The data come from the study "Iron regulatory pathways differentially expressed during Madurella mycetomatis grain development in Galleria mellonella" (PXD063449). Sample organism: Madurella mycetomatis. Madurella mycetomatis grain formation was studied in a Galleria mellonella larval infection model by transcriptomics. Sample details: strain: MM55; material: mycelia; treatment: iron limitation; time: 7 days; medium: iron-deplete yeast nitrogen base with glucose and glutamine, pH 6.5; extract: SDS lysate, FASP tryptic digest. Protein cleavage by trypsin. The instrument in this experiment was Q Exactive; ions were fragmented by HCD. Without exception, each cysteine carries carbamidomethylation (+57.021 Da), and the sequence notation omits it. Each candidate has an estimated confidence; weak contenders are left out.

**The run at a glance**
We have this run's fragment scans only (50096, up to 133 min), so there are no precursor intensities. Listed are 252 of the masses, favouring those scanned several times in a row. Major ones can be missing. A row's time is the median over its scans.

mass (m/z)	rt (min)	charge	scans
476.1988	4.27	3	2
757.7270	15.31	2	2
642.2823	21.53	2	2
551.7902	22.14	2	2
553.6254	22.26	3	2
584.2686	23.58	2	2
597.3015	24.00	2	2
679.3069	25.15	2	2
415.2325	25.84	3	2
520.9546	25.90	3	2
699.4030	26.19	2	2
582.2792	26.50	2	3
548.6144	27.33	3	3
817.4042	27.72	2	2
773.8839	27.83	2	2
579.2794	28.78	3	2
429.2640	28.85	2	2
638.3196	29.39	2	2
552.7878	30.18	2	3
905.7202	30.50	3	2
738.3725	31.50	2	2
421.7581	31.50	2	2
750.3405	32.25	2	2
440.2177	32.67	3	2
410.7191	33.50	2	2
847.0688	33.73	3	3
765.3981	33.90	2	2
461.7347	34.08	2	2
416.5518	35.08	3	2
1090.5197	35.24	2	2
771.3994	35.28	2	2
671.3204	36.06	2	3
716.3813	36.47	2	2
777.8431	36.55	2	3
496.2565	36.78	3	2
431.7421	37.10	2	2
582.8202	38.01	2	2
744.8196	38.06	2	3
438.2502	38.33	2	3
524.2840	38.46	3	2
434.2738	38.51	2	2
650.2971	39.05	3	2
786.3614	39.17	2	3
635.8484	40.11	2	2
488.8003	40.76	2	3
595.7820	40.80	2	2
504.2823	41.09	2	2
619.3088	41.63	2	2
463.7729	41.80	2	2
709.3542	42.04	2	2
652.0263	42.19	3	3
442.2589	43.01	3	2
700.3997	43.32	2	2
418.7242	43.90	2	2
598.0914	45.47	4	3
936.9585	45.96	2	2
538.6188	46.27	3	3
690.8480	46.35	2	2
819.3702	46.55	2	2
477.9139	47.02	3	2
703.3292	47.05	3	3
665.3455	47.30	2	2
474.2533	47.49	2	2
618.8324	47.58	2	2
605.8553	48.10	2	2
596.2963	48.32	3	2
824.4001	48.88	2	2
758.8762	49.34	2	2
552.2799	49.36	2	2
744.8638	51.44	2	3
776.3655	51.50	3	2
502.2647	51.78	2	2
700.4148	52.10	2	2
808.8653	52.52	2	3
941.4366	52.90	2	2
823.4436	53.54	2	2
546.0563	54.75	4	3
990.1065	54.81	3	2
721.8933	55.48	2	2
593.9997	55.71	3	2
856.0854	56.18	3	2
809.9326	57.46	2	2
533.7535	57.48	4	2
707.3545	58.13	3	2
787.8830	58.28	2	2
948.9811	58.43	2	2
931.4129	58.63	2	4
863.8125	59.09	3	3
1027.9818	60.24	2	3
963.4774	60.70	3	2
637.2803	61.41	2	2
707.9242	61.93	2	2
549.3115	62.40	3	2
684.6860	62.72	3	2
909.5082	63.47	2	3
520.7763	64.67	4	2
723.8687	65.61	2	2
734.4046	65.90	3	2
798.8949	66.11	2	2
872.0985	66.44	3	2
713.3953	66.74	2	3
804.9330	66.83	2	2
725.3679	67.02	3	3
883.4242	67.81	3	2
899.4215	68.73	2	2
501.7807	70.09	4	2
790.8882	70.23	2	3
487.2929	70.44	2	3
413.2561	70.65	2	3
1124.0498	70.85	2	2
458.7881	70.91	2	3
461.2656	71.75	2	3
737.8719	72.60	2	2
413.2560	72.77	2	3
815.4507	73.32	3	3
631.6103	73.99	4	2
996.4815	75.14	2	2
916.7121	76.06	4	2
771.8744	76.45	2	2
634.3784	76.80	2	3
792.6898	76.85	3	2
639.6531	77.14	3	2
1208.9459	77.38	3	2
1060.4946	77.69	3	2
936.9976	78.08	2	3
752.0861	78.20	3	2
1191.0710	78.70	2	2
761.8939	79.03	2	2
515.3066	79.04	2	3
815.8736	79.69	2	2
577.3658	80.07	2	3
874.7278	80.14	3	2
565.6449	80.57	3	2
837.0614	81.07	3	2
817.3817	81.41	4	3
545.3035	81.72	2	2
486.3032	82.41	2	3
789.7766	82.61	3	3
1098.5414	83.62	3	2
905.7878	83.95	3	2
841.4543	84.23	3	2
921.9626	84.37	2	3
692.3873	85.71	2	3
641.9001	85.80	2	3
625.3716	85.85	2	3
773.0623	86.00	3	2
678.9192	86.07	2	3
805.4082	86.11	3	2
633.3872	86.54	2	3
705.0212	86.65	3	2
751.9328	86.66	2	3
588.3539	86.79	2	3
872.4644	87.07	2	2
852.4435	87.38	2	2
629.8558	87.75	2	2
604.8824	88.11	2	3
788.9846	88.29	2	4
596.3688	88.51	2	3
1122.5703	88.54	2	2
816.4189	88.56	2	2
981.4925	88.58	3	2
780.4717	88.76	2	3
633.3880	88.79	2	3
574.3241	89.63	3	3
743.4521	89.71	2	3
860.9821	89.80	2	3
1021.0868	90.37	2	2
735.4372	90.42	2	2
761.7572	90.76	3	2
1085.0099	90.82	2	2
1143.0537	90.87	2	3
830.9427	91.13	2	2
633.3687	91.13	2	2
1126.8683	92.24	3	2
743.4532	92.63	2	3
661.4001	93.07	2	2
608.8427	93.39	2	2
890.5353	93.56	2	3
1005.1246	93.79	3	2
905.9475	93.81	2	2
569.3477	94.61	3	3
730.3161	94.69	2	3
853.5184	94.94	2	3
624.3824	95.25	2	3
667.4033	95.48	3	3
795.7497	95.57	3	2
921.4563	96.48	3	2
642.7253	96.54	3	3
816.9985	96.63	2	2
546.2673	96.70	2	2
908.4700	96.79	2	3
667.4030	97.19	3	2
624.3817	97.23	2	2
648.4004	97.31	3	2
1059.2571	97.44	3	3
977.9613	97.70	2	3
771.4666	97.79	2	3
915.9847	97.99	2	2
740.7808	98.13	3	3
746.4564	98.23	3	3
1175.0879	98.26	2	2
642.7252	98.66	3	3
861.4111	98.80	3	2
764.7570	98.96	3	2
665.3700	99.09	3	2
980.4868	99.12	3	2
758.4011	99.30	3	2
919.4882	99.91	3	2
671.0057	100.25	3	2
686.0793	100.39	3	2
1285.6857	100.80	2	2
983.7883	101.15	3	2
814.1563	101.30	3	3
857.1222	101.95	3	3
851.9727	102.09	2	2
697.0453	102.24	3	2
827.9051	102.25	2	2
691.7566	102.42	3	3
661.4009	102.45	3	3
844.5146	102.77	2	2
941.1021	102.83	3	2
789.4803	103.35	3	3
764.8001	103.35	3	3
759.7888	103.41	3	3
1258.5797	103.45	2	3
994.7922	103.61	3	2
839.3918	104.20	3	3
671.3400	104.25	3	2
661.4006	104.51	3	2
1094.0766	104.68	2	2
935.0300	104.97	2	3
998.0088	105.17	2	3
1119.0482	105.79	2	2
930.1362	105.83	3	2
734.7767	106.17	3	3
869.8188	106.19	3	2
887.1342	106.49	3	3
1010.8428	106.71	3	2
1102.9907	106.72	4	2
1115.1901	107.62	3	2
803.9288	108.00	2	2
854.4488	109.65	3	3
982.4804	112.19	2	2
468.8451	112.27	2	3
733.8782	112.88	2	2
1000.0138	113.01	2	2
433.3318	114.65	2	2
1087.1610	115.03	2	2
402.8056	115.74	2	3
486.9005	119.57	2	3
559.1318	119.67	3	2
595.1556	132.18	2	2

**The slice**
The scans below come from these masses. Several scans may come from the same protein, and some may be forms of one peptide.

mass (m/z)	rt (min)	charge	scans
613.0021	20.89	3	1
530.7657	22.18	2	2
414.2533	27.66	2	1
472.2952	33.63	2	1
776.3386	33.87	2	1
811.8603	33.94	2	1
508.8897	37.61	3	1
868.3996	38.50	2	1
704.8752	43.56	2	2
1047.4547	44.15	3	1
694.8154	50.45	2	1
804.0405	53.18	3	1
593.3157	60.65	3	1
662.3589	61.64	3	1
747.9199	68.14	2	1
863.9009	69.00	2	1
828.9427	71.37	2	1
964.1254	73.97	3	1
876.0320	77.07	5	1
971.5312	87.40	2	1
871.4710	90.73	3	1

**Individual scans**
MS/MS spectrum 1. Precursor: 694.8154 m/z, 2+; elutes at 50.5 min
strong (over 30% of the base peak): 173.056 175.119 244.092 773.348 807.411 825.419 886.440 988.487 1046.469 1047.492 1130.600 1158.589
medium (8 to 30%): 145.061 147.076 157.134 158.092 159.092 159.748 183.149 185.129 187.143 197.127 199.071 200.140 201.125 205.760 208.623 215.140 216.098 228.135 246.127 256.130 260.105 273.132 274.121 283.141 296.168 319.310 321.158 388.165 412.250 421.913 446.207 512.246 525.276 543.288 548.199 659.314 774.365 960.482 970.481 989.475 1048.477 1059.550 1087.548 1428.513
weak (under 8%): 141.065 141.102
Candidate: DGAVCINFSSYR, very strong
Protein: Methylenetetrahydrofolate dehydrogenase [NAD(+)] (MMYC01_209382, A0A175VQ60)
Annotation:
175.119 → y1
512.246 → y4
659.314 → y5
886.440 → y7
1046.469 → y8
173.056 → b2
244.092 → b3
158.092 → y1-NH3
321.158 → y2-NH3
145.061 → a2
216.098 → a3
228.135 → internal-GAV
388.165 → internal-CIN

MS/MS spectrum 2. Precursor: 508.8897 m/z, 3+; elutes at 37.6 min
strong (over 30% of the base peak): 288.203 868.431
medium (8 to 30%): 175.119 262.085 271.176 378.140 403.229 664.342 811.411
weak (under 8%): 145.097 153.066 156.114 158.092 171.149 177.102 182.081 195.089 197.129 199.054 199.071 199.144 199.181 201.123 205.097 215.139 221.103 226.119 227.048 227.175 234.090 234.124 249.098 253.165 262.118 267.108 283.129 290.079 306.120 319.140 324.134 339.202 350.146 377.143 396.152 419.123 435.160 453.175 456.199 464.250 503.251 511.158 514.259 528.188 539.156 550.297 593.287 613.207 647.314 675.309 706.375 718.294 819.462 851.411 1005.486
Candidate: TCEEHGFNFDLR, very strong
Protein: Methylenetetrahydrofolate dehydrogenase [NAD(+)] (MMYC01_209382, A0A175VQ60)
Annotation:
175.119 → y1
288.203 → y2
403.229 → y3
550.297 → y4
664.342 → y5
811.411 → y6
868.431 → y7
1005.486 → y8
503.251 → y8²⁺
262.085 → b2
158.092 → y1-NH3
271.176 → y2-NH3
647.314 → y5-NH3
851.411 → y7-NH3
234.090 → a2
177.102 → internal-GF-CO
195.089 → internal-HG
205.097 → internal-GF
234.124 → internal-FN-CO
249.098 → internal-EH-H2O
262.118 → internal-FN
267.108 → internal-EH
290.079 → internal-CE
319.140 → internal-GFN
377.143 → internal-NFD
378.140 → internal-EEH-H2O
396.152 → internal-EEH
419.123 → internal-CEE
453.175 → internal-EEHG
456.199 → internal-HGFN

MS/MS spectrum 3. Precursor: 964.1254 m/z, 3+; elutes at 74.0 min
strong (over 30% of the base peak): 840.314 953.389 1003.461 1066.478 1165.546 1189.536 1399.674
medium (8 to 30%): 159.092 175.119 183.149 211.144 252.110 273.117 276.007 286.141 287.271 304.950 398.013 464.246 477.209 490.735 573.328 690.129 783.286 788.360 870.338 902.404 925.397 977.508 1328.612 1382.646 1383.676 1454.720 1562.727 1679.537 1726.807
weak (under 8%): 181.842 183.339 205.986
Candidate: NHDDSVDGILVYYPIWTNNQQQDR, strong
Protein: Methylenetetrahydrofolate dehydrogenase [NAD(+)] (MMYC01_209382, A0A175VQ60)
Annotation:
175.119 → y1
788.360 → y6
902.404 → y7
1003.461 → y8
1189.536 → y9
1399.674 → y11
1562.727 → y12
252.110 → b2
783.286 → b7
840.314 → b8
953.389 → b9
477.209 → b9²⁺
1066.478 → b10
1165.546 → b11
1328.612 → b12
273.117 → y2-NH3
1382.646 → y11-NH3
925.397 → a9
183.149 → internal-PI-CO
211.144 → internal-PI
286.141 → internal-DGI
159.092 → imm W

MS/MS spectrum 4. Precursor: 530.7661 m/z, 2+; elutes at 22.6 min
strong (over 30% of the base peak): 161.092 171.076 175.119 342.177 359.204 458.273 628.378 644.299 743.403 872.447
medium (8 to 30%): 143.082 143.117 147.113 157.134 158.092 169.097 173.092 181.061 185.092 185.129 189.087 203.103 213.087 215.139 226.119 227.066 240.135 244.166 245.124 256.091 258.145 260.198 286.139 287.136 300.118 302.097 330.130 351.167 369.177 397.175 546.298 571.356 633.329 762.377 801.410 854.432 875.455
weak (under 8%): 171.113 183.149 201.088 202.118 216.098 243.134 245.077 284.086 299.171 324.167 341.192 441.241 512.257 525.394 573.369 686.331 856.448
Candidate: STEDGIVPSR, very strong
Protein: Multisite-specific tRNA:(Cytosine-C(5))-methyltransferase trm4a (MMYC01_200994, A0A175WES4)
Annotation:
175.119 → y1
359.204 → y3
458.273 → y4
571.356 → y5
628.378 → y6
743.403 → y7
872.447 → y8
189.087 → b2
158.092 → y1-NH3
245.124 → y2-NH3
341.192 → y3-H2O
342.177 → y3-NH3
441.241 → y4-NH3
854.432 → y8-H2O
171.076 → b2-H2O
300.118 → b3-H2O
161.092 → a2
143.117 → internal-GI-CO
171.113 → internal-GI
185.092 → internal-PS
227.066 → internal-ED-H2O
245.077 → internal-ED
284.086 → internal-EDG-H2O
286.139 → internal-DGI
302.097 → internal-EDG

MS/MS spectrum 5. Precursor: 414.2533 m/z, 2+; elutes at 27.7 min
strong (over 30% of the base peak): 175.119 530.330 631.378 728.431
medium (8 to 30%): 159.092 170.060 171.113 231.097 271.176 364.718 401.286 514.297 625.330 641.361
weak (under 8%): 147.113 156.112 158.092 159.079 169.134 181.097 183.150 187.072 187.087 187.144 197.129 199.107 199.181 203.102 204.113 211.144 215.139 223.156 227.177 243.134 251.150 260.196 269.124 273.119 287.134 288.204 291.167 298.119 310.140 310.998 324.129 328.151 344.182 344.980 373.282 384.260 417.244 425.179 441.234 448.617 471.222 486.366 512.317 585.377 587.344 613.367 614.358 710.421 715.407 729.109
Candidate: VPTELIR, very strong
Protein: Methylenetetrahydrofolate dehydrogenase [NAD(+)] (MMYC01_209382, A0A175VQ60)
Annotation:
175.119 → y1
288.204 → y2
401.286 → y3
530.330 → y4
631.378 → y5
728.431 → y6
364.718 → y6²⁺
197.129 → b2
158.092 → y1-NH3
271.176 → y2-NH3
384.260 → y3-NH3
512.317 → y4-H2O
613.367 → y5-H2O
710.421 → y6-H2O
169.134 → a2
171.113 → internal-PT-CO
181.097 → internal-PT-H2O
199.107 → internal-PT
199.181 → internal-LI-CO
203.102 → internal-TE-CO
215.139 → internal-EL-CO
227.177 → internal-LI
231.097 → internal-TE
243.134 → internal-EL
310.140 → internal-PTE-H2O
328.151 → internal-PTE
344.182 → internal-TEL
441.234 → internal-PTEL

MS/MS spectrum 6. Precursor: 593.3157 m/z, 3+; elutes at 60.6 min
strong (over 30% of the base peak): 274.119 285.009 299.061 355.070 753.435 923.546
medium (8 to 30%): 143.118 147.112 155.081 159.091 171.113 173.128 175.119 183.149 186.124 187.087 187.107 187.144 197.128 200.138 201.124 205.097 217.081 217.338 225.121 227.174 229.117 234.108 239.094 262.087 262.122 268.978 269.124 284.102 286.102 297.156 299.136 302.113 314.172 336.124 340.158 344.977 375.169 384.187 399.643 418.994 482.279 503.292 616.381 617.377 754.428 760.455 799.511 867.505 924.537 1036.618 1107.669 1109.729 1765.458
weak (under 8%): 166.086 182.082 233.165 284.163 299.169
Candidate: DWTPGNALGLHLTQVR, very strong
Protein: Multisite-specific tRNA:(Cytosine-C(5))-methyltransferase trm4a (MMYC01_200994, A0A175WES4)
Annotation:
175.119 → y1
503.292 → y4
616.381 → y5
753.435 → y6
923.546 → y8
1036.618 → y9
1107.669 → y10
302.113 → b2
284.102 → b2-H2O
274.119 → a2
375.169 → a3
269.124 → internal-PGN
299.169 → internal-NAL
159.091 → imm W

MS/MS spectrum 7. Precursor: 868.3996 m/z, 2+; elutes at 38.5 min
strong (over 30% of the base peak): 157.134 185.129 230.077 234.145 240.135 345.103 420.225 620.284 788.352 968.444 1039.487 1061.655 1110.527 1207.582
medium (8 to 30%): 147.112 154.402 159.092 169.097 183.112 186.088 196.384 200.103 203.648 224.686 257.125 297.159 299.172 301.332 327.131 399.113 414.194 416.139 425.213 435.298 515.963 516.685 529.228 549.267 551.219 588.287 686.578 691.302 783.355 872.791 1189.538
Candidate: LANDDPAAGQYAEWSK, very strong
Protein: Methylenetetrahydrofolate dehydrogenase [NAD(+)] (MMYC01_209382, A0A175VQ60)
Annotation:
147.112 → y1
234.145 → y2
420.225 → y3
549.267 → y4
783.355 → y6
968.444 → y8
1039.487 → y9
1110.527 → y10
1207.582 → y11
185.129 → b2
299.172 → b3
414.194 → b4
529.228 → b5
157.134 → a2
169.097 → internal-PA
186.088 → internal-AN
200.103 → internal-AAG
230.077 → internal-ND
240.135 → internal-PAA
257.125 → internal-AGQ
297.159 → internal-PAAG
345.103 → internal-NDD
416.139 → internal-ANDD
425.213 → internal-PAAGQ
159.092 → imm W

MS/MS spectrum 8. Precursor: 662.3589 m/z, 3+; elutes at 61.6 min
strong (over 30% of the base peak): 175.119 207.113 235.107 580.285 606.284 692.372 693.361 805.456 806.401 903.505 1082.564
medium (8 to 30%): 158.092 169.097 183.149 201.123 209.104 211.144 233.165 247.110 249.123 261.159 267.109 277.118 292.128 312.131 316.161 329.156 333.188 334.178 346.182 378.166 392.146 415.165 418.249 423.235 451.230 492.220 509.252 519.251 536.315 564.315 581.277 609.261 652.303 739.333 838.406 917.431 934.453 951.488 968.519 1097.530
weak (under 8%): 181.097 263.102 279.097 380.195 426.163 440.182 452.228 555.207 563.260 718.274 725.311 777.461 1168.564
Candidate: ALEHLQIYNPILAYGNR, very strong
Protein: Methylenetetrahydrofolate dehydrogenase [NAD(+)] (MMYC01_209382, A0A175VQ60)
Annotation:
175.119 → y1
346.182 → y3
509.252 → y4
580.285 → y5
693.361 → y6
903.505 → y8
451.230 → b4
564.315 → b5
692.372 → b6
805.456 → b7
968.519 → b8
1082.564 → b9
158.092 → y1-NH3
329.156 → y3-NH3
492.220 → y4-NH3
563.260 → y5-NH3
951.488 → b8-NH3
423.235 → a4
536.315 → a5
777.461 → a7
183.149 → internal-PI-CO
211.144 → internal-PI
267.109 → internal-EH
292.128 → internal-AYG
380.195 → internal-LEH
Likely co-fragmented peptide: YAVYDFEYQLSSGEGTR, 3+, precursor 662.30. Ions: b2 235.107, y3 333.188, b3 334.178, y5 519.251, y6 606.284, y8 806.401, y9 934.453, y10 1097.530

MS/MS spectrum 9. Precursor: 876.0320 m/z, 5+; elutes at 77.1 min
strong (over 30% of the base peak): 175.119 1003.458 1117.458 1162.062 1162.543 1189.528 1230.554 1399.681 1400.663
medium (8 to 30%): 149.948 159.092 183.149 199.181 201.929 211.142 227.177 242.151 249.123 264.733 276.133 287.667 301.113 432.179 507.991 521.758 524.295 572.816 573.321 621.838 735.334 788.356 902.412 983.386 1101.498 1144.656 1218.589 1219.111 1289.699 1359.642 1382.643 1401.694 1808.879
Candidate: KVDKESLEEAIVAANHDDSVDGILVYYPIWTNNQQQDR with an M+3 precursor, moderate; KVDKESLEEAIVAAN[Deamidated]HDDSVDGILVYYPIWTNNQQQDR with an M+2 precursor, very weak
Either deamidation, or the instrument picked a heavier isotope.
Protein: Methylenetetrahydrofolate dehydrogenase [NAD(+)] (MMYC01_209382, A0A175VQ60)
Annotation, assuming the first:
175.119 → y1
788.356 → y6
902.412 → y7
1003.458 → y8
1189.528 → y9
1399.681 → y11
1382.643 → y36³⁺
621.838 → b11²⁺
1162.062 → b22²⁺
1218.589 → b23²⁺
211.142 → b2-NH3
242.151 → internal-VAA
159.092 → imm W

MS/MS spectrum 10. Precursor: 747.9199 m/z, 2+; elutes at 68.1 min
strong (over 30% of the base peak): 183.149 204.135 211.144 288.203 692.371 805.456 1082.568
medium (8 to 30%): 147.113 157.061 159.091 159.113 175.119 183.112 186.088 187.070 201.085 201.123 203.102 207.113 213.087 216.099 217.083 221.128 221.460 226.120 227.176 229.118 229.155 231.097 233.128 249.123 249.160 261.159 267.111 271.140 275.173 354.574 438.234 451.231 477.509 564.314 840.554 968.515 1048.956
Relative to scan 8, this peptide measures about 490.23 Da lighter. Shared peaks include that scan's b4, b5, b6, b7, b8 and b9.
Candidate: ALEHLQIYNPILA, very strong
Protein: Methylenetetrahydrofolate dehydrogenase [NAD(+)] (MMYC01_209382, A0A175VQ60)
Annotation:
451.231 → b4
564.314 → b5
692.371 → b6
805.456 → b7
968.515 → b8
1082.568 → b9

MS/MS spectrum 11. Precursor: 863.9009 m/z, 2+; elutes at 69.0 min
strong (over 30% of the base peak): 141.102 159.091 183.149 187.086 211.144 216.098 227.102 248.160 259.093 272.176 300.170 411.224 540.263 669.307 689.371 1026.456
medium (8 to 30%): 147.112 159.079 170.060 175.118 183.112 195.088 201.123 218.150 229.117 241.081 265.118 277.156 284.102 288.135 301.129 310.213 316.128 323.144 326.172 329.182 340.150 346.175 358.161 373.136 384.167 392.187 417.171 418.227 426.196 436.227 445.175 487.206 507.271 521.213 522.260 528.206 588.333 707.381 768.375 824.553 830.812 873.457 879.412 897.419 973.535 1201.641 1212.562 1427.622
Candidate: LWNTWEEVEEYTK, very strong
Protein: Multisite-specific tRNA:(Cytosine-C(5))-methyltransferase trm4a (MMYC01_200994, A0A175WES4)
Annotation:
147.112 → y1
248.160 → y2
411.224 → y3
540.263 → y4
669.307 → y5
768.375 → y6
897.419 → y7
1026.456 → y8
1427.622 → y11
300.170 → b2
522.260 → y4-H2O
879.412 → y7-H2O
272.176 → a2
340.150 → internal-EEV-H2O
358.161 → internal-EEV
159.091 → imm W

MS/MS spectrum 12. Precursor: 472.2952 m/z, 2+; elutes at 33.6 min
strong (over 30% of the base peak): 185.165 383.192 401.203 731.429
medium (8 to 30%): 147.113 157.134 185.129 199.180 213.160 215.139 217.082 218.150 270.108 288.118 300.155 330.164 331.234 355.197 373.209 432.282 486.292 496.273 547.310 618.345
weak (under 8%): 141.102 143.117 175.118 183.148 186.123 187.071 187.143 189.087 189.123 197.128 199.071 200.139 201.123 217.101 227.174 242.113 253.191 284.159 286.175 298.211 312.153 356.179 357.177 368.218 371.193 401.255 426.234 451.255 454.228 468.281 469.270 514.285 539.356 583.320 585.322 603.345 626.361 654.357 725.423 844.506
Candidate: VILADTIAK, very strong
Protein: Methylenetetrahydrofolate dehydrogenase [NAD(+)] (MMYC01_209382, A0A175VQ60)
Annotation:
147.113 → y1
218.150 → y2
331.234 → y3
432.282 → y4
547.310 → y5
618.345 → y6
731.429 → y7
844.506 → y8
213.160 → b2
200.139 → y2-H2O
201.123 → y2-NH3
185.165 → a2
157.134 → internal-LA-CO
185.129 → internal-LA
187.071 → internal-AD
187.143 → internal-TI-CO
189.087 → internal-DT-CO
197.128 → internal-TI-H2O
199.071 → internal-DT-H2O
199.180 → internal-IL-CO
215.139 → internal-TI
217.082 → internal-DT
227.174 → internal-IL
270.108 → internal-ADT-H2O
286.175 → internal-TIA
288.118 → internal-ADT
298.211 → internal-ILA
300.155 → internal-LAD
312.153 → internal-DTI-H2O
330.164 → internal-DTI
401.203 → internal-LADT

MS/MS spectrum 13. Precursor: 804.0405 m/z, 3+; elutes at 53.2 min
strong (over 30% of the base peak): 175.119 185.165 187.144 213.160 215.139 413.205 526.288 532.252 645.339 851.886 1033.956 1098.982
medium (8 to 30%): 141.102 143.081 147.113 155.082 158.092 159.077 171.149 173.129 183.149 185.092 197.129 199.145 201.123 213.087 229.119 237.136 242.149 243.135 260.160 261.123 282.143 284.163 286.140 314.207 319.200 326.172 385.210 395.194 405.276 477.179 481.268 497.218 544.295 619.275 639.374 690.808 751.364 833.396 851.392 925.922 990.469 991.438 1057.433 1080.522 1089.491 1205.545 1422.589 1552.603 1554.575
Candidate: LVESMFPRPASSDCADLPMER with an M+2 precursor, strong
Protein: Multisite-specific tRNA:(Cytosine-C(5))-methyltransferase trm4a (MMYC01_200994, A0A175WES4)
Annotation:
175.119 → y1
532.252 → y4
645.339 → y5
991.438 → y8
851.392 → y15²⁺
1033.956 → y18²⁺
213.160 → b2
158.092 → y1-NH3
1089.491 → y19-H2O²⁺
185.165 → a2
314.207 → a3
326.172 → internal-DLP

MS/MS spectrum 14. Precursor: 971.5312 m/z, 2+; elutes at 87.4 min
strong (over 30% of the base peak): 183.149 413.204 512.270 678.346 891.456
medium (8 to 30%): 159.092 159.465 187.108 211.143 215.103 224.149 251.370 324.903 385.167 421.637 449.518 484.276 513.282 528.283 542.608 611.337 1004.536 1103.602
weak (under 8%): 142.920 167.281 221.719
Candidate: DVLPLSDVVIGGVPTEGFK, strong
Protein: Methylenetetrahydrofolate dehydrogenase [NAD(+)] (MMYC01_209382, A0A175VQ60)
Annotation:
678.346 → y6
891.456 → y9
1004.536 → y10
1103.602 → y11
215.103 → b2
187.108 → a2
183.149 → internal-LP-CO
211.143 → internal-LP
413.204 → internal-PLSD
512.270 → internal-PLSDV
611.337 → internal-PLSDVV

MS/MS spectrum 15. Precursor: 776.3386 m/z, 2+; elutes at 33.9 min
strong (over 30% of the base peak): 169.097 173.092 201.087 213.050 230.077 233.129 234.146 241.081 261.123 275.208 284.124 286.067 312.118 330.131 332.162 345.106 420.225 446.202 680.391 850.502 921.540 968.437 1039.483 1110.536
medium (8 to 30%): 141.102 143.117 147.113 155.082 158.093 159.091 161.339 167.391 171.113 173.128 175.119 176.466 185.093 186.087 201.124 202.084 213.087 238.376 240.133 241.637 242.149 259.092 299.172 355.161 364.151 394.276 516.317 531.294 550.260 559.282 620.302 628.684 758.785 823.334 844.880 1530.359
Against scan 7, this peptide measures about 184.12 Da lighter. The peaks in common include scan 7's y1, y2, y3, y8, y9 and y10. Shifted by that mass: scan 7's b4 to 230.077 (b2 here), b5 to 345.106 (b3 here).
Candidate: NDDPAAGQYAEWSK, very strong
Protein: Methylenetetrahydrofolate dehydrogenase [NAD(+)] (MMYC01_209382, A0A175VQ60)
Annotation:
147.113 → y1
234.146 → y2
420.225 → y3
620.302 → y5
968.437 → y8
1039.483 → y9
1110.536 → y10
230.077 → b2
345.106 → b3
213.050 → b2-NH3
202.084 → a2
240.133 → internal-PAA
284.124 → internal-DPA
355.161 → internal-DPAA
364.151 → internal-YAE
159.091 → imm W

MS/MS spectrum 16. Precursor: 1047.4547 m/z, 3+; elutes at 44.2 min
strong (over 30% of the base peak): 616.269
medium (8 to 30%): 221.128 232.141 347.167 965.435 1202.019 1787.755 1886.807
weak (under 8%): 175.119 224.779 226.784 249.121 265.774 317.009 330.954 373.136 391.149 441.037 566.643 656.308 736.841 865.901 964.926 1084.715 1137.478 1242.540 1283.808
Candidate: TFSSDTVETEDAQEEEAARLEADPGDDGR, strong
Protein: Multisite-specific tRNA:(Cytosine-C(5))-methyltransferase trm4a (MMYC01_200994, A0A175WES4)
Annotation:
175.119 → y1
232.141 → y2
347.167 → y3
616.269 → y6
964.926 → y18²⁺
1137.478 → y21²⁺
1202.019 → y22²⁺
249.121 → b2
1242.540 → y23-H2O²⁺
221.128 → a2
391.149 → internal-SSDT
965.435 → y18²⁺ M+1

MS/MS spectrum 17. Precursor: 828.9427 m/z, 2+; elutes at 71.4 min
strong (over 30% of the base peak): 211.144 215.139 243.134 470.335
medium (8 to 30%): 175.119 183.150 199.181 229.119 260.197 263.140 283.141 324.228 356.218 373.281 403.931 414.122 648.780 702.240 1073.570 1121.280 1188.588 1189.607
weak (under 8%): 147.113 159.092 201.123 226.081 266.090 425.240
Candidate: IEIIDCSDQLPLLK, strong
Protein: Multisite-specific tRNA:(Cytosine-C(5))-methyltransferase trm4a (MMYC01_200994, A0A175WES4)
Annotation:
147.113 → y1
260.197 → y2
373.281 → y3
470.335 → y4
1073.570 → y9
1188.588 → y10
243.134 → b2
356.218 → b3
215.139 → a2
183.150 → internal-LP-CO
201.123 → internal-ID-CO
211.144 → internal-LP
229.119 → internal-ID
324.228 → internal-LPL

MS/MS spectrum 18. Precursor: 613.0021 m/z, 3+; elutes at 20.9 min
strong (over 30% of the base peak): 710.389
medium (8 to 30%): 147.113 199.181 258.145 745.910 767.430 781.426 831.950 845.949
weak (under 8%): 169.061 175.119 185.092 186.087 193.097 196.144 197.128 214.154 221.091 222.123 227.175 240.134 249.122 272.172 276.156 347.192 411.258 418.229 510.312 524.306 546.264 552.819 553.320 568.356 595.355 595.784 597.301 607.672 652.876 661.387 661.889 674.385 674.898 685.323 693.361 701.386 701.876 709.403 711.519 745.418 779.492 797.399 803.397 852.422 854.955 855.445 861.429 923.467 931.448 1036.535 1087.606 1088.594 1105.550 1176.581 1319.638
Candidate: LIANRPRPEGISDAAEK, very strong
Protein: Methylenetetrahydrofolate dehydrogenase [NAD(+)] (MMYC01_209382, A0A175VQ60)
Annotation:
147.113 → y1
276.156 → y2
347.192 → y3
418.229 → y4
227.175 → b2
568.356 → b5
411.258 → b7²⁺
524.306 → b9²⁺
552.819 → b10²⁺
652.876 → b12²⁺
710.389 → b13²⁺
745.910 → b14²⁺
781.426 → b15²⁺
845.949 → b16²⁺
258.145 → y2-H2O
797.399 → y15-NH3²⁺
1087.606 → b10-NH3
701.386 → b13-H2O²⁺
701.876 → b13-NH3²⁺
199.181 → a2
186.087 → internal-AN
553.320 → b10²⁺ M+1

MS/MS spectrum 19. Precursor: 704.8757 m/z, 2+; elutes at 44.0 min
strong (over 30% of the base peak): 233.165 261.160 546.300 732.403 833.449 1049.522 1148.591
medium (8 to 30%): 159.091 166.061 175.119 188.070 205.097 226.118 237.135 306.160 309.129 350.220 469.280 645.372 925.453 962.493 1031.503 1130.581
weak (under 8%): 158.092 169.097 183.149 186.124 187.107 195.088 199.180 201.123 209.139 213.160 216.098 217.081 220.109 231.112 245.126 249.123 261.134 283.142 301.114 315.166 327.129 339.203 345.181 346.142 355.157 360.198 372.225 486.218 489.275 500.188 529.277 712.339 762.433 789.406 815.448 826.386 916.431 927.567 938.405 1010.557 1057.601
Candidate: FLVSETSVGNISR, very strong
Protein: Multisite-specific tRNA:(Cytosine-C(5))-methyltransferase trm4a (MMYC01_200994, A0A175WES4)
Annotation:
175.119 → y1
489.275 → y4
546.300 → y5
645.372 → y6
732.403 → y7
833.449 → y8
962.493 → y9
1049.522 → y10
1148.591 → y11
261.160 → b2
158.092 → y1-NH3
245.126 → y2-NH3
529.277 → y5-NH3
1031.503 → y10-H2O
1130.581 → b11-NH3
233.165 → a2
169.097 → internal-VS-H2O
187.107 → internal-VS
201.123 → internal-IS
213.160 → internal-LV
217.081 → internal-SE
315.166 → internal-NIS

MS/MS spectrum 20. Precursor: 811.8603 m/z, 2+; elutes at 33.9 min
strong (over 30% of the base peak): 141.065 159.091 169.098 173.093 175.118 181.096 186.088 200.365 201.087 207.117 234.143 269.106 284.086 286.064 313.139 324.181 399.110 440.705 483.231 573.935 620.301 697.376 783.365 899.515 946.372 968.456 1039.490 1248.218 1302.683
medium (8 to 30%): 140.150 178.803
Relative to scan 15, the neutral mass is about 71.04 Da heavier. The peaks in common include that scan's y2, y5, y8 and y9.
Candidate: ANDDPAAGQYAEWSK, strong
Protein: Methylenetetrahydrofolate dehydrogenase [NAD(+)] (MMYC01_209382, A0A175VQ60)
Annotation:
234.143 → y2
620.301 → y5
783.365 → y6
968.456 → y8
1039.490 → y9
186.088 → b2
284.086 → b3-NH3
399.110 → b4-NH3
159.091 → imm W

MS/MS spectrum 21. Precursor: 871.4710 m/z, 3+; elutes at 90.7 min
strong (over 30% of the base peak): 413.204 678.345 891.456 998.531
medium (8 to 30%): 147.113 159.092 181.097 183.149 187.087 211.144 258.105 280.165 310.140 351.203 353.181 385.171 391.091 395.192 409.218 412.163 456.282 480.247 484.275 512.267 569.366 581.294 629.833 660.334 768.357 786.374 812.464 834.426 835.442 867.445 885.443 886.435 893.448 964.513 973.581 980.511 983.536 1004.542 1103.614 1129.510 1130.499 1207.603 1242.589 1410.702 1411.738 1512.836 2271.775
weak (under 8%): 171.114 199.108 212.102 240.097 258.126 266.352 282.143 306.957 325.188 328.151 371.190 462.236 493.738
Against scan 14, this peptide measures about 670.34 Da heavier. Shared peaks include scan 14's y6, y9, y10 and y11. Moved by the same mass: that scan's b2 to 885.443 (b8 here).
Candidate: EGWGLKDVLPLSDVVIGGVPTEGFK, very strong
Protein: Methylenetetrahydrofolate dehydrogenase [NAD(+)] (MMYC01_209382, A0A175VQ60)
Annotation:
147.113 → y1
351.203 → y3
480.247 → y4
581.294 → y5
678.345 → y6
834.426 → y8
891.456 → y9
1004.542 → y10
1103.614 → y11
786.374 → b7
885.443 → b8
998.531 → b9
462.236 → y4-H2O
282.143 → y5-H2O²⁺
660.334 → y6-H2O
412.163 → b4-H2O
768.357 → b7-H2O
867.445 → b8-H2O
980.511 → b9-H2O
171.114 → internal-GL
181.097 → internal-PT-H2O
183.149 → internal-LP-CO
199.108 → internal-PT
211.144 → internal-LP
310.140 → internal-PTE-H2O
328.151 → internal-PTE
385.171 → internal-PTEG
413.204 → internal-PLSD
456.282 → internal-LKDV
512.267 → internal-PLSDV
159.092 → imm W
Likely co-fragmented peptide: EQLLLGVLDCDLIGFHTYDYAR, 3+, precursor 871.10. Ions: b3 371.190, y3 409.218, b4 484.275, y9 1129.510, y10 1242.589

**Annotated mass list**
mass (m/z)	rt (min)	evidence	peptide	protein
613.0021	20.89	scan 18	LIANRPRPEGISDAAEK	Methylenetetrahydrofolate dehydrogenase [NAD(+)] (A0A175VQ60)
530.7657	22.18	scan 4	STEDGIVPSR	Multisite-specific tRNA:(Cytosine-C(5))-methyltransferase trm4a (A0A175WES4)
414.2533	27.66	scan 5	VPTELIR	Methylenetetrahydrofolate dehydrogenase [NAD(+)] (A0A175VQ60)
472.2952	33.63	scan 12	VILADTIAK	Methylenetetrahydrofolate dehydrogenase [NAD(+)] (A0A175VQ60)
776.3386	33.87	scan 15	NDDPAAGQYAEWSK	Methylenetetrahydrofolate dehydrogenase [NAD(+)] (A0A175VQ60)
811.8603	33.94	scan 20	ANDDPAAGQYAEWSK	Methylenetetrahydrofolate dehydrogenase [NAD(+)] (A0A175VQ60)
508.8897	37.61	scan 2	TCEEHGFNFDLR	Methylenetetrahydrofolate dehydrogenase [NAD(+)] (A0A175VQ60)
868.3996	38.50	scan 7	LANDDPAAGQYAEWSK	Methylenetetrahydrofolate dehydrogenase [NAD(+)] (A0A175VQ60)
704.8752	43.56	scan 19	FLVSETSVGNISR	Multisite-specific tRNA:(Cytosine-C(5))-methyltransferase trm4a (A0A175WES4)
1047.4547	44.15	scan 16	TFSSDTVETEDAQEEEAARLEADPGDDGR	Multisite-specific tRNA:(Cytosine-C(5))-methyltransferase trm4a (A0A175WES4)
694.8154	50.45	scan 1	DGAVCINFSSYR	Methylenetetrahydrofolate dehydrogenase [NAD(+)] (A0A175VQ60)
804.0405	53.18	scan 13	LVESMFPRPASSDCADLPMER with an M+2 precursor	Multisite-specific tRNA:(Cytosine-C(5))-methyltransferase trm4a (A0A175WES4)
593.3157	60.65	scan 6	DWTPGNALGLHLTQVR	Multisite-specific tRNA:(Cytosine-C(5))-methyltransferase trm4a (A0A175WES4)
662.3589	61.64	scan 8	ALEHLQIYNPILAYGNR	Methylenetetrahydrofolate dehydrogenase [NAD(+)] (A0A175VQ60)
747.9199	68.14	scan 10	ALEHLQIYNPILA	Methylenetetrahydrofolate dehydrogenase [NAD(+)] (A0A175VQ60)
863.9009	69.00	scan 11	LWNTWEEVEEYTK	Multisite-specific tRNA:(Cytosine-C(5))-methyltransferase trm4a (A0A175WES4)
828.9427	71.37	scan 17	IEIIDCSDQLPLLK	Multisite-specific tRNA:(Cytosine-C(5))-methyltransferase trm4a (A0A175WES4)
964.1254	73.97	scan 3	NHDDSVDGILVYYPIWTNNQQQDR	Methylenetetrahydrofolate dehydrogenase [NAD(+)] (A0A175VQ60)
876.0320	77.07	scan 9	KVDKESLEEAIVAANHDDSVDGILVYYPIWTNNQQQDR with an M+3 precursor (uncertain)	Methylenetetrahydrofolate dehydrogenase [NAD(+)] (A0A175VQ60)
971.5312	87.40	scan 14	DVLPLSDVVIGGVPTEGFK	Methylenetetrahydrofolate dehydrogenase [NAD(+)] (A0A175VQ60)
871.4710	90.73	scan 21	EGWGLKDVLPLSDVVIGGVPTEGFK	Methylenetetrahydrofolate dehydrogenase [NAD(+)] (A0A175VQ60)

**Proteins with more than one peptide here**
- Scans 1, 2, 3, 5, 7, 8, 9, 10, 12, 14, 15, 18, 20 and 21: 14 peptides of Methylenetetrahydrofolate dehydrogenase [NAD(+)] (MMYC01_209382, A0A175VQ60). These scans cover residues 12-20, 46-61, 63-112, 163-179, 237-280 and 313-329 of its 338 residues.
- Scans 4, 6, 11, 13, 16, 17 and 19: 7 peptides of Multisite-specific tRNA:(Cytosine-C(5))-methyltransferase trm4a (MMYC01_200994, A0A175WES4). These scans cover residues 145-157, 209-237, 320-335, 379-392 and 409-452 of its 868 residues.